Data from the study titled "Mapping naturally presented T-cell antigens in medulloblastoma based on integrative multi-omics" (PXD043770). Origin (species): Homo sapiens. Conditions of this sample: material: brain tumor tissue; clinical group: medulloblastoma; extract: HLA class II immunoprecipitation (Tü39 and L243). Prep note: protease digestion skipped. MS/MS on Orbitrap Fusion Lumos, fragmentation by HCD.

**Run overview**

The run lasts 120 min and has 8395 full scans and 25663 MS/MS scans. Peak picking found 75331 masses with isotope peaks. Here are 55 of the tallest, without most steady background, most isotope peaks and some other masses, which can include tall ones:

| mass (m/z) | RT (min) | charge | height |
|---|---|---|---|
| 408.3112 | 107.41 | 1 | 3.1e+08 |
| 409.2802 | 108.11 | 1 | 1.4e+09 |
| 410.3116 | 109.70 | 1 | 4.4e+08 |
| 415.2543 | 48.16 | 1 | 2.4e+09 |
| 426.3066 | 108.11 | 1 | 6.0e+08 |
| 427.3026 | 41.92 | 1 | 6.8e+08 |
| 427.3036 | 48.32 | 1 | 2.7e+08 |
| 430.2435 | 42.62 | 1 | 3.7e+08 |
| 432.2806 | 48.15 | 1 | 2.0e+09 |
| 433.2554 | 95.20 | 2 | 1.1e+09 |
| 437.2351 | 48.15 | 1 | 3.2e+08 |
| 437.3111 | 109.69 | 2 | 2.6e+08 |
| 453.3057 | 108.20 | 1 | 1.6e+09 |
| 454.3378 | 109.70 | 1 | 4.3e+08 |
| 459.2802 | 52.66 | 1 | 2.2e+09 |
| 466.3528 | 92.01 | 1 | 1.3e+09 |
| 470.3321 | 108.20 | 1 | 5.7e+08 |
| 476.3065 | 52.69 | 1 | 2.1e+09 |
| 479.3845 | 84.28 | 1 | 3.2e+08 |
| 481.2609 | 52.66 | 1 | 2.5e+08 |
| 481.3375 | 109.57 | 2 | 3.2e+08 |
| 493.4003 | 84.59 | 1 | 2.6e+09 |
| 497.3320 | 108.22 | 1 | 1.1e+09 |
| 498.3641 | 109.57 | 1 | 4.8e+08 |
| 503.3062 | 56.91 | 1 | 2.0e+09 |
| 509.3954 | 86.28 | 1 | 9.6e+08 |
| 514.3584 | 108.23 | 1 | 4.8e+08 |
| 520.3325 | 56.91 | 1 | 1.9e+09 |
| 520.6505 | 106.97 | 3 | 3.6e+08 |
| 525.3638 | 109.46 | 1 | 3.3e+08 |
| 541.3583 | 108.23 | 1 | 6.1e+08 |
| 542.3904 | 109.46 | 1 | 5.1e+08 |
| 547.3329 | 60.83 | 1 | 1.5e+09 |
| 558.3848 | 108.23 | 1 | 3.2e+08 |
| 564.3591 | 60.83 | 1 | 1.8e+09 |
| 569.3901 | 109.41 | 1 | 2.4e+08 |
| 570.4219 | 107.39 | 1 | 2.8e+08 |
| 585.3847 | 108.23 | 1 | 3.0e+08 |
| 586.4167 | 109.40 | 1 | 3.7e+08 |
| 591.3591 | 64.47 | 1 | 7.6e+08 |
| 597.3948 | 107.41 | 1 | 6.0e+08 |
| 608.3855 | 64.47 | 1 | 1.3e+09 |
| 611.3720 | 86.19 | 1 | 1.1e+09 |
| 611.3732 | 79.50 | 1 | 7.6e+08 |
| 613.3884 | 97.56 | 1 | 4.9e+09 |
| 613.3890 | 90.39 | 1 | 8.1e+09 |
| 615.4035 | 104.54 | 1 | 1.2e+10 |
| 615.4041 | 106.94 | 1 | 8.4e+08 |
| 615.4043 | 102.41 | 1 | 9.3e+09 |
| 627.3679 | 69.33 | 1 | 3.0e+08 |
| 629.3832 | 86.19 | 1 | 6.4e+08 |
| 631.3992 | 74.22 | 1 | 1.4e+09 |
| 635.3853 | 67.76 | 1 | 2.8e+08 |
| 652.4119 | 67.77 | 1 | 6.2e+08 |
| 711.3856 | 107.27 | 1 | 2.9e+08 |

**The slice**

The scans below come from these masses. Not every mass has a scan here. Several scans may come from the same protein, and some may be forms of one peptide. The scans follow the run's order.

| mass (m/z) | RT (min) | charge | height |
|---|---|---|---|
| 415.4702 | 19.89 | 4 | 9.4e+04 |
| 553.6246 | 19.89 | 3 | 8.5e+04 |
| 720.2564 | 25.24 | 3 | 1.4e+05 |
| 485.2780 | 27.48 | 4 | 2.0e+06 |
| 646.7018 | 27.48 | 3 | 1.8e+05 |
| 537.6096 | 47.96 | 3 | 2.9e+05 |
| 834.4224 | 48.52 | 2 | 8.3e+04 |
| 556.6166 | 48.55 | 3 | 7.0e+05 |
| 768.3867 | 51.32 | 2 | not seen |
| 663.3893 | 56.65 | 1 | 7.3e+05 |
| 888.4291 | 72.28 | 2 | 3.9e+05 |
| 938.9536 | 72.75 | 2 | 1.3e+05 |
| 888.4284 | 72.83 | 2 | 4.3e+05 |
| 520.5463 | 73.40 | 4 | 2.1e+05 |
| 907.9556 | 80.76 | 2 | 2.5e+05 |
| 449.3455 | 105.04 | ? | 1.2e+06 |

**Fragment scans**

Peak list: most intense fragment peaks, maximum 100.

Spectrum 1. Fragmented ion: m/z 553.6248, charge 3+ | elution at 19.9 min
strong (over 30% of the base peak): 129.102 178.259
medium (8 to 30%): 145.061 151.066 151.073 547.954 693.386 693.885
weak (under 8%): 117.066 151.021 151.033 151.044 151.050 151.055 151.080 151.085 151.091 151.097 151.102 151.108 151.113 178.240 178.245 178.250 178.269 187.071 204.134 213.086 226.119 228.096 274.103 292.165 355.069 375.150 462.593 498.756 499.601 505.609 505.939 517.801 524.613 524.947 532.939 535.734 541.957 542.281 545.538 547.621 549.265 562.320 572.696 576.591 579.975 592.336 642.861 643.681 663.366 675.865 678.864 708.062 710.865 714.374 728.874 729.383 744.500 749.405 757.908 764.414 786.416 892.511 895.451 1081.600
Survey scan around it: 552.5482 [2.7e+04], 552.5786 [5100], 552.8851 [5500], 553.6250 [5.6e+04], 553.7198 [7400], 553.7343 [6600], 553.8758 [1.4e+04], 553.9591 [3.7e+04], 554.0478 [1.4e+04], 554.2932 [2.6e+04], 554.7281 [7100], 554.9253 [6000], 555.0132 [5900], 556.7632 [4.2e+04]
Fragment assignments: 204.134 (y2 +KG), 562.320 (y6), 663.366 (y7 +T), 764.414 (y8 +T), 892.511 (y9 +K), 592.336 (y11++ +YK), 642.861 (y12++ +T), 693.386 (y13++ +T), 462.593 (y13+++), 757.908 (y14++ +E), 505.609 (y14+++), 786.416 (y15++ +G), 524.613 (y15+++), 145.061 (b2 +SG), 274.103 (b3 +E), 375.150 (b4 +T), 895.451 (b8), 498.756 (b9++ +T), 117.066 (a2), 547.621 (precursor-H2O+++), 547.954 (precursor-NH3+++), 524.947 (y15+++ 13C), 693.885 (y13++ 13C)
Suggested sequence: SGETTYKKTTSSALKG
Estimated confidence: 99%

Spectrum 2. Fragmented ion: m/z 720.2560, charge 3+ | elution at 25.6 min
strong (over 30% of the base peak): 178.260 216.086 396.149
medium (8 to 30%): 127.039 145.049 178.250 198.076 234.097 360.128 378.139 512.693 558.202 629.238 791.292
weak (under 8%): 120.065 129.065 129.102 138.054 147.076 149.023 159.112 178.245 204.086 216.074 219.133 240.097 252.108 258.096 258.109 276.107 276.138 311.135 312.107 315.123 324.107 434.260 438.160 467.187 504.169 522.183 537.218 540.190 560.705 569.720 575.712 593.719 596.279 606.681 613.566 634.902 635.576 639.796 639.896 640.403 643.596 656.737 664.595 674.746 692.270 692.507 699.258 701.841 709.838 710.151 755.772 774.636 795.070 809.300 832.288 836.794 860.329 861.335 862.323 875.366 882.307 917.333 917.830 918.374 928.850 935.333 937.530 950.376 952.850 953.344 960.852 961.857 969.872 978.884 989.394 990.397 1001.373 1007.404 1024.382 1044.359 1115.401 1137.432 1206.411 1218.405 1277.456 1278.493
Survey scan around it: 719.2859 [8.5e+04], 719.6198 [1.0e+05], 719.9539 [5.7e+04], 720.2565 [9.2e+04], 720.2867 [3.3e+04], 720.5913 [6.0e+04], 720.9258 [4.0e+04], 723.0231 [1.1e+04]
Fragment assignments: 953.344 (y9), 1024.382 (y10 +A), 791.292 (b8), 1206.411 (b12), 935.333 (y9-H2O)
Suggested sequence: NSSDESNGNDDANSESDNNSS
Estimated confidence: 55%

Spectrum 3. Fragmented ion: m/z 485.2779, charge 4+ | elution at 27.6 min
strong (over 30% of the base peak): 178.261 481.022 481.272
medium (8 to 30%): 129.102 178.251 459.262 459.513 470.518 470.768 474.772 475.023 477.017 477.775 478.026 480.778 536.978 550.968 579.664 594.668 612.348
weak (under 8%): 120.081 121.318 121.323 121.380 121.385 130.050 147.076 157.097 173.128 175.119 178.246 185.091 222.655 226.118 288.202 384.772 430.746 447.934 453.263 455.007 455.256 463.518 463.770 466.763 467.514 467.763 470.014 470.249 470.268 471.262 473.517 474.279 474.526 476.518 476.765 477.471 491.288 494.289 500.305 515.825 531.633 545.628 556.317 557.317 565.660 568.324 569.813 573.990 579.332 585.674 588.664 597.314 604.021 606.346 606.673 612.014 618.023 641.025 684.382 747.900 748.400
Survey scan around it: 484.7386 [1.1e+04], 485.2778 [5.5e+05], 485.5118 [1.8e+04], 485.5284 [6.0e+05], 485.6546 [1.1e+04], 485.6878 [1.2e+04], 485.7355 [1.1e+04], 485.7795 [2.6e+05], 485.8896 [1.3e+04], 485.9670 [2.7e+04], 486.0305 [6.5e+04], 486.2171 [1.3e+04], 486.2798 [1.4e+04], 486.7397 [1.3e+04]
Fragment assignments: 175.119 (y1 +R), 288.202 (y2 +I), 222.655 (y3++ +R), 500.305 (y8++), 447.934 (y10+++ +WR), 463.518 (y14++++), 185.091 (b2 +SP), 597.314 (b5 +QQR), 470.249 (b7++ +WR), 569.813 (b9++ +AK), 747.900 (b12++ +VQE), 550.968 (b13+++ +R), 588.664 (b14+++ +I), 556.317 (y4-NH3), 684.382 (y5-NH3), 157.097 (a2), 480.778 (precursor-H2O++++), 481.022 (precursor-NH3++++), 463.770 (y14++++ 13C), 481.272 (precursor-NH3++++ 13C), 748.400 (b12++ 13C)
Suggested sequence: SPQQRWRAKVQERIR
Estimated confidence: 99%

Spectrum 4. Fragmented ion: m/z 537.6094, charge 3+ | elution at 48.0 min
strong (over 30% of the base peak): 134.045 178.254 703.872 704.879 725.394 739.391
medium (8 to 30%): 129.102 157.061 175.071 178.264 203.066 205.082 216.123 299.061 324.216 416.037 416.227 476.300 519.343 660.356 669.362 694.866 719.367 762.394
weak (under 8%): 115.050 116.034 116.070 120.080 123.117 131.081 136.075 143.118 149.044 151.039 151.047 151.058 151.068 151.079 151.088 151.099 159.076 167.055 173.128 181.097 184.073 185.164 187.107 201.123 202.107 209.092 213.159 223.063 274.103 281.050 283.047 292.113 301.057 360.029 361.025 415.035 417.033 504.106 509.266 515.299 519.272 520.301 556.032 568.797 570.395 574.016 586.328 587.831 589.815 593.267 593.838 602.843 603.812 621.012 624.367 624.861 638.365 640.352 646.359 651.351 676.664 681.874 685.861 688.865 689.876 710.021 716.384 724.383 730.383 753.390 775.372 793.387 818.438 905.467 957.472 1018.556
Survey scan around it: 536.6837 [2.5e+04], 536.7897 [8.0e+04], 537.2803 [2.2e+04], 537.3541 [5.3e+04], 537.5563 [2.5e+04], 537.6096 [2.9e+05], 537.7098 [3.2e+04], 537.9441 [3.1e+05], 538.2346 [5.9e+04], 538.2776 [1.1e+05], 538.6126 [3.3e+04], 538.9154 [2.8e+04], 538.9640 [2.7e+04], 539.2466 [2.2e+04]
Fragment assignments: 134.045 (y1 +D), 205.082 (y2 +A), 292.113 (y3 +S), 719.367 (y7), 818.438 (y8 +V), 905.467 (y9 +S), 1018.556 (y10 +L), 587.831 (y11++ +R), 669.362 (y12++ +Y), 704.879 (y13++ +A), 762.394 (y14++ +D), 203.066 (b2 +SD), 274.103 (b3 +A), 593.267 (b5 +YR), 793.387 (b7 +LS), 603.812 (b11++), 660.356 (b12++ +L), 703.872 (b13++ +S), 739.391 (b14++ +A), 116.034 (y1-H2O), 753.390 (y14-H2O++), 775.372 (b7-H2O), 651.351 (b12-H2O++), 694.866 (b13-H2O++), 730.383 (b14-H2O++), 175.071 (a2), 131.081 (int. SA-CO), 159.076 (int. SA), 173.128 (int. LS-CO), 187.107 (int. SV), 201.123 (int. LS), 136.075 (Y immonium)
Suggested sequence: SDAYRLSVSRALSAD
Estimated confidence: 99%

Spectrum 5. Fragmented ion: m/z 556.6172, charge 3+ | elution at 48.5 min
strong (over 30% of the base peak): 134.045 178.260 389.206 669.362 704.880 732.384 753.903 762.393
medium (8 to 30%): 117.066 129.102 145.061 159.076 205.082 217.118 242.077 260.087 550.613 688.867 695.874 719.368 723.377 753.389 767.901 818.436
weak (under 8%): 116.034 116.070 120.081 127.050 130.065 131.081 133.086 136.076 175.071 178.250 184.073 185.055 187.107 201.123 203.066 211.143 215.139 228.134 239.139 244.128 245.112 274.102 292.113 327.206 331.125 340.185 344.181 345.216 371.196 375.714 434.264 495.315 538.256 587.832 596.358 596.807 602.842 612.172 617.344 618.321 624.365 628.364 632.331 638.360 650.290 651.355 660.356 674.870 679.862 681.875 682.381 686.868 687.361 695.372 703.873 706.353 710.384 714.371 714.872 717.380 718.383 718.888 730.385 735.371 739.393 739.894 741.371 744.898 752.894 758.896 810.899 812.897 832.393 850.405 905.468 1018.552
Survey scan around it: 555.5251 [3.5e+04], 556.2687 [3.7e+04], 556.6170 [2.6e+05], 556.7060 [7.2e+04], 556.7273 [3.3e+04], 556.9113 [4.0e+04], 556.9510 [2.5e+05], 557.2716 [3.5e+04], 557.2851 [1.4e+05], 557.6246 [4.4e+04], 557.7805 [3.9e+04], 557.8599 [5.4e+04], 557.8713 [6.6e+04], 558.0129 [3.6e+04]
Relative to scan 4, this peptide measures about 57.02 Da heavier. Shared peaks include that scan's y7, y8, y9, y10, y11++, y12++, y13++ and y14++. Shifted by that mass, divided by the ion's charge: that scan's b2 to 260.087 (b3 here), b3 to 331.125 (b4 here), b5 to 650.290 (b6 here), b7 to 850.405 (b8 here), b12++ to 688.867 (b13++ here).
Fragment assignments: 134.045 (y1 +D), 205.082 (y2 +A), 292.113 (y3 +S), 632.331 (y6 +RAL), 719.368 (y7 +S), 818.436 (y8 +V), 905.468 (y9 +S), 1018.552 (y10 +L), 587.832 (y11++ +R), 669.362 (y12++ +Y), 704.880 (y13++ +A), 762.393 (y14++ +D), 145.061 (b2 +GS), 260.087 (b3 +D), 331.125 (b4 +A), 650.290 (b6 +YR), 850.405 (b8 +LS), 596.807 (b11++ +VSR), 688.867 (b13++ +AL), 732.384 (b14++ +S), 767.901 (b15++ +A), 116.034 (y1-H2O), 274.102 (y3-H2O), 660.356 (y12-H2O++), 695.874 (y13-H2O++), 753.389 (y14-H2O++), 127.050 (b2-H2O), 242.077 (b3-H2O), 832.393 (b8-H2O), 679.862 (b13-H2O++), 723.377 (b14-H2O++), 758.896 (b15-H2O++), 117.066 (a2), 550.613 (precursor-H2O+++), 131.081 (int. SA-CO), 159.076 (int. SA), 175.071 (int. SD-CO), 185.055 (int. SD-H2O), 187.107 (int. SV), 201.123 (int. LS), 203.066 (int. SD), 136.076 (Y immonium)
Suggested sequence: GSDAYRLSVSRALSAD
Estimated confidence: 99%

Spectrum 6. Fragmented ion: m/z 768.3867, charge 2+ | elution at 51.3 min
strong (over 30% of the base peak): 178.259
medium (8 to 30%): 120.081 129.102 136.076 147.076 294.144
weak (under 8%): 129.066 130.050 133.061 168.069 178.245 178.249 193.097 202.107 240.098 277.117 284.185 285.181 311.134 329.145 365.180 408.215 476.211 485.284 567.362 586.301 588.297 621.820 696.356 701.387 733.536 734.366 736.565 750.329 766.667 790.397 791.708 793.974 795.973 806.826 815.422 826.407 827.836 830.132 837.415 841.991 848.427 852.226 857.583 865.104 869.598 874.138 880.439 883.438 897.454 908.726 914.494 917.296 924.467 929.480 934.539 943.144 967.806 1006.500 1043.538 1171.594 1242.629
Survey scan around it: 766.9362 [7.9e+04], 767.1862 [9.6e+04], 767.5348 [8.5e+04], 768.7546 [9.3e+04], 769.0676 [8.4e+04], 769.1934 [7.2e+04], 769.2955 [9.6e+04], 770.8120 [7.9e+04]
Fragment assignments: 147.076 (y1 +Q), 294.144 (y2 +F), 365.180 (y3 +A), 588.297 (b6), 701.387 (b7 +I), 815.422 (b8 +N), 408.215 (b8++), 914.494 (b9 +V), 1043.538 (b10 +E), 1171.594 (b11 +Q), 586.301 (b11++), 1242.629 (b12 +A), 621.820 (b12++), 129.066 (y1-H2O), 130.050 (y1-NH3), 277.117 (y2-NH3), 476.211 (y4-NH3), 311.134 (int. EQA-H2O), 329.145 (int. EQA), 120.081 (F immonium)
Suggested sequence: TSAKEAINVEQAFQ
Estimated confidence: 99%

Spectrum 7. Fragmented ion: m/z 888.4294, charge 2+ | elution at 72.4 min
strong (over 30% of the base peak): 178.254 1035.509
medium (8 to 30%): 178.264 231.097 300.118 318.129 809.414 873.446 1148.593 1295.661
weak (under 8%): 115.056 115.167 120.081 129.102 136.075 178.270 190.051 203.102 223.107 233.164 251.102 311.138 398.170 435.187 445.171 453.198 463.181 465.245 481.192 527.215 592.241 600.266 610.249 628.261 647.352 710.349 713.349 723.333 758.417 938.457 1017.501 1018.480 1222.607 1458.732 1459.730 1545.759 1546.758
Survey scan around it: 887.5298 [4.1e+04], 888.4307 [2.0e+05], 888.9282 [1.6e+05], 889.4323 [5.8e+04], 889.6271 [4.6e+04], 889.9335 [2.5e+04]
Fragment assignments: 710.349 (y6), 809.414 (y7 +V), 938.457 (y8 +E), 1035.509 (y9 +P), 1148.593 (y10 +I), 1295.661 (y11 +F), 1458.732 (y12 +Y), 1545.759 (y13 +S), 231.097 (b2 +TE), 318.129 (b3 +S), 481.192 (b4 +Y), 628.261 (b5 +F), 1222.607 (b10), 1017.501 (y9-H2O), 1018.480 (y9-NH3), 300.118 (b3-H2O), 463.181 (b4-H2O), 610.249 (b5-H2O), 723.333 (b6-H2O), 203.102 (a2), 453.198 (a4), 600.266 (a5), 223.107 (int. SY-CO), 251.102 (int. SY), 311.138 (int. YF), 398.170 (int. SYF), 527.215 (int. ESYF), 758.417 (int. PEVRIY), 120.081 (F immonium), 136.075 (Y immonium), 1459.730 (y12 13C), 1546.758 (y13 13C)
Suggested sequence: TESYFIPEVRIYDSG
Estimated confidence: 99%

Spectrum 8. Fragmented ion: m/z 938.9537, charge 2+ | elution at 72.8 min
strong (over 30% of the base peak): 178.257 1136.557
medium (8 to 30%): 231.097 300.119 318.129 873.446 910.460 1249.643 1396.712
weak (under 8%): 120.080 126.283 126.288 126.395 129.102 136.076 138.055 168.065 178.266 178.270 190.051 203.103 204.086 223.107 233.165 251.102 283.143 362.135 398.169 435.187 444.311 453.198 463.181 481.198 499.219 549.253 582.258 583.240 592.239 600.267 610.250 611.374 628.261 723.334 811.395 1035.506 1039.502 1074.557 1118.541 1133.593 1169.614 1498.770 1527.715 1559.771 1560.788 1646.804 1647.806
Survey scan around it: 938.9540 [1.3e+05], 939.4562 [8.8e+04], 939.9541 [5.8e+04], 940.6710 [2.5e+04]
Compared with scan 7, the neutral mass is about 101.05 Da heavier. Shared peaks include scan 7's b2, b3, b4 and b5. Shifted by that mass: that scan's y6 to 811.395 (y7 here), y7 to 910.460 (y8 here), y8 to 1039.502 (y9 here), y9 to 1136.557 (y10 here), y10 to 1249.643 (y11 here).
Fragment assignments: 811.395 (y7), 910.460 (y8 +V), 1039.502 (y9 +E), 1136.557 (y10 +P), 1249.643 (y11 +I), 1396.712 (y12 +F), 1559.771 (y13 +Y), 1646.804 (y14 +S), 231.097 (b2 +TE), 318.129 (b3 +S), 481.198 (b4 +Y), 628.261 (b5 +F), 1498.770 (b12), 1118.541 (y10-H2O), 300.119 (b3-H2O), 463.181 (b4-H2O), 610.250 (b5-H2O), 723.334 (b6-H2O), 203.103 (a2), 453.198 (a4), 600.267 (a5), 223.107 (int. SY-CO), 251.102 (int. SY), 398.169 (int. SYF), 120.080 (F immonium), 136.076 (Y immonium), 1647.806 (y14 13C)
Suggested sequence: TESYFIPEVRIYDSGT
Estimated confidence: 99%

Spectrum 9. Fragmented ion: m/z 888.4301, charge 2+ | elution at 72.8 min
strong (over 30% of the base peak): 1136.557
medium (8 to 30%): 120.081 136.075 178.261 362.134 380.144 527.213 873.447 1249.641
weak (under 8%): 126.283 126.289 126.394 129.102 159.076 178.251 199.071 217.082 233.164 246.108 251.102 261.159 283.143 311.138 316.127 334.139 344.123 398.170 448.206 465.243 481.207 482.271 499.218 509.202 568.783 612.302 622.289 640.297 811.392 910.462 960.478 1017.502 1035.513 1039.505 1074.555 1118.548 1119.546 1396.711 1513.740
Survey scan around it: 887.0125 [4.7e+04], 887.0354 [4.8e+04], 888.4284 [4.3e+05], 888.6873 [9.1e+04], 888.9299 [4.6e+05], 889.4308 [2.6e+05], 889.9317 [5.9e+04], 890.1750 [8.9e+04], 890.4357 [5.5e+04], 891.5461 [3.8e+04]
Compared with scan 8, the neutral mass is about 101.05 Da lighter. Shared peaks include scan 8's y7, y8, y9, y10, y11 and y12. Shifted by that mass: scan 8's b3 to 217.082 (b2 here), b4 to 380.144 (b3 here), b5 to 527.213 (b4 here).
Fragment assignments: 811.392 (y7), 910.462 (y8 +V), 1039.505 (y9 +E), 1136.557 (y10 +P), 568.783 (y10++), 1249.641 (y11 +I), 1396.711 (y12 +F), 217.082 (b2 +ES), 380.144 (b3 +Y), 527.213 (b4 +F), 640.297 (b5 +I), 159.076 (y2-H2O), 246.108 (y3-H2O), 1118.548 (y10-H2O), 199.071 (b2-H2O), 362.134 (b3-H2O), 509.202 (b4-H2O), 622.289 (b5-H2O), 499.218 (a4), 612.302 (a5), 233.164 (int. FI-CO), 251.102 (int. SY), 261.159 (int. FI), 283.143 (int. YF-CO), 311.138 (int. YF), 398.170 (int. SYF), 482.271 (int. PEVR), 120.081 (F immonium), 136.075 (Y immonium), 1119.546 (y10-H2O 13C)
Suggested sequence: ESYFIPEVRIYDSGT
Estimated confidence: 99%

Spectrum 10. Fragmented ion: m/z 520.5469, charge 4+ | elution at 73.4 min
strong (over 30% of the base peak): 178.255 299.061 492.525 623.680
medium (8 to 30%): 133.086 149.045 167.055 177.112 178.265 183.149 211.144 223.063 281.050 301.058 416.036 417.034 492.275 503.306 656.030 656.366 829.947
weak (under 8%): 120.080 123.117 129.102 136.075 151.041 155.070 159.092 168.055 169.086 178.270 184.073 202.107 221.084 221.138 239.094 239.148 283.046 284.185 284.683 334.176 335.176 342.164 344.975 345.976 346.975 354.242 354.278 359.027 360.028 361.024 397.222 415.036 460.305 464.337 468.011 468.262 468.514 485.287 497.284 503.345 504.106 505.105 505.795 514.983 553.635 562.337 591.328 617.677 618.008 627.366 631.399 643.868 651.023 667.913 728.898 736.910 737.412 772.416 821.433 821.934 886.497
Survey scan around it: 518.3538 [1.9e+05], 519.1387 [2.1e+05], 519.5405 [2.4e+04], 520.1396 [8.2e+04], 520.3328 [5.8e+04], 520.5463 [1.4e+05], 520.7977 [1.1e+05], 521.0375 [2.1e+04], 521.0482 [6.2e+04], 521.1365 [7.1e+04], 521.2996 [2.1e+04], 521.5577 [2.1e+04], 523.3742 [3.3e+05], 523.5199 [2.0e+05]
Fragment assignments: 505.795 (y8++), 562.337 (y9++ +I), 643.868 (y10++ +Y), 736.910 (y11++ +W), 829.947 (y12++ +W), 553.635 (y12+++), 886.497 (y13++ +L), 591.328 (y13+++), 623.680 (y14+++ +P), 468.011 (y14++++), 656.030 (y15+++ +P), 492.275 (y15++++), 211.144 (b2 +LP), 397.222 (y6-NH3++), 497.284 (y8-NH3++), 821.433 (y12-NH3++), 183.149 (a2), 136.075 (Y immonium), 159.092 (W immonium), 468.262 (y14++++ 13C), 468.514 (y14++++ 13C2), 492.525 (y15++++ 13C), 656.366 (y15+++ 13C), 737.412 (y11++ 13C)
Suggested sequence: LPPLWWYIVTRPRERP
Estimated confidence: 99%

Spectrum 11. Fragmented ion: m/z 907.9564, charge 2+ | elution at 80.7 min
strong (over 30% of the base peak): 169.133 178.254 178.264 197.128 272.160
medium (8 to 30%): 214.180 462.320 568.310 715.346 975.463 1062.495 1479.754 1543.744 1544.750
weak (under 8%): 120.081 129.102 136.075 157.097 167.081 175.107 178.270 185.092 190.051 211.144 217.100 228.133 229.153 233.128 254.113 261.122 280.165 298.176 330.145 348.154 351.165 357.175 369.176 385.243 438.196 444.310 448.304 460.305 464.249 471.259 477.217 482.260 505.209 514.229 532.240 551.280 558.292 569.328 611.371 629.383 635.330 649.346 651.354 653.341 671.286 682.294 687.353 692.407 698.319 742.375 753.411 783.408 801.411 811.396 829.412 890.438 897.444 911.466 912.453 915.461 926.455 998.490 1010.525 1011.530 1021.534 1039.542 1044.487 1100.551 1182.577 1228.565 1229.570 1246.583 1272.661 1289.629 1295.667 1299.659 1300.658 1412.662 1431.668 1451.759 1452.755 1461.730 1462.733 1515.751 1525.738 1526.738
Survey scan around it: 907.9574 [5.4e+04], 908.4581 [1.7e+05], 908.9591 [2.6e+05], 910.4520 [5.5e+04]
Fragment assignments: 175.107 (y2 +VG), 272.160 (y3 +P), 385.243 (y4 +L), 569.328 (y6 +PS), 753.411 (y8 +PS), 1100.551 (y11 +PYS), 505.209 (b4), 715.346 (b6 +PL), 975.463 (b8 +PY), 1062.495 (b9 +S), 1246.583 (b11 +PS), 1543.744 (b14 +PSL), 157.097 (y2-H2O), 911.466 (b8-CH4SO), 998.490 (b9-CH4SO), 1044.487 (b9-H2O), 1182.577 (b11-CH4SO), 1228.565 (b11-H2O), 1412.662 (b13-H2O), 1479.754 (b14-CH4SO), 1525.738 (b14-H2O), 217.100 (a2), 477.217 (a4), 687.353 (a6), 1515.751 (a14), 280.165 (int. PSL-H2O), 298.176 (int. PSL), 330.145 (int. PYS-H2O), 348.154 (int. PYS), 369.176 (int. SPSP), 471.259 (int. PYPL), 482.260 (int. PSPSL), 532.240 (int. PYSPS), 558.292 (int. PLPYS), 568.310 (int. PPYPL), 136.075 (Y immonium), 1229.570 (b11-H2O 13C), 1544.750 (b14 13C)
Suggested sequence: M(ox)PPYPLPYSPSPSLPVG
Estimated confidence: 98%

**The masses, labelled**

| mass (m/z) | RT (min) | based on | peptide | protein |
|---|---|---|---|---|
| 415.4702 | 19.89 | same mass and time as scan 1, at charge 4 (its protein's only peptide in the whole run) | SGETTYKKTTSSALKG | PIP5K1A (rests on one peptide) |
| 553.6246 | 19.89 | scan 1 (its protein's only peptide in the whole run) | SGETTYKKTTSSALKG | PIP5K1A (rests on one peptide) |
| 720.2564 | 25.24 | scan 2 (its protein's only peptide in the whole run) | NSSDESNGNDDANSESDNNSS (uncertain) | DSPP, if the peptide is right (rests on one peptide) |
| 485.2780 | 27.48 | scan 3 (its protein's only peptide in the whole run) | SPQQRWRAKVQERIR | MGP (rests on one peptide) |
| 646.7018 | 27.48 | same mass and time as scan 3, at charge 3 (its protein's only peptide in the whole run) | SPQQRWRAKVQERIR | MGP (rests on one peptide) |
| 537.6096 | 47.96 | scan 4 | SDAYRLSVSRALSAD | PTGFRN |
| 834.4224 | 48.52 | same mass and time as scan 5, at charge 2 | GSDAYRLSVSRALSAD | PTGFRN |
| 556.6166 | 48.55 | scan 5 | GSDAYRLSVSRALSAD | PTGFRN |
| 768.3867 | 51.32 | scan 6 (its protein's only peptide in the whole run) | TSAKEAINVEQAFQ | RAB7A (rests on one peptide) |
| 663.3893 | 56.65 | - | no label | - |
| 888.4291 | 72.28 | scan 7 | TESYFIPEVRIYDSG | PECAM1 |
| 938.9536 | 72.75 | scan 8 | TESYFIPEVRIYDSGT | PECAM1 |
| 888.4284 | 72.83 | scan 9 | ESYFIPEVRIYDSGT | PECAM1 |
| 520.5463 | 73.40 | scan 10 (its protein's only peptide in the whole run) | LPPLWWYIVTRPRERP | NDUFB9 (rests on one peptide) |
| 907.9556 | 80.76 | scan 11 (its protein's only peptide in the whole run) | M(ox)PPYPLPYSPSPSLPVG | VPS37C (rests on one peptide) |
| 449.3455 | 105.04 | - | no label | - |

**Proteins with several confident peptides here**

- Scans 4 and 5: 2 peptides of Prostaglandin F2 receptor negative regulator (PTGFRN, Q9P2B2). These scans cover residues 226-241 of its 879 residues.
- Scans 7, 8 and 9: 3 peptides of Platelet endothelial cell adhesion molecule (PECAM1, P16284). These scans cover residues 91-106 of its 738 residues.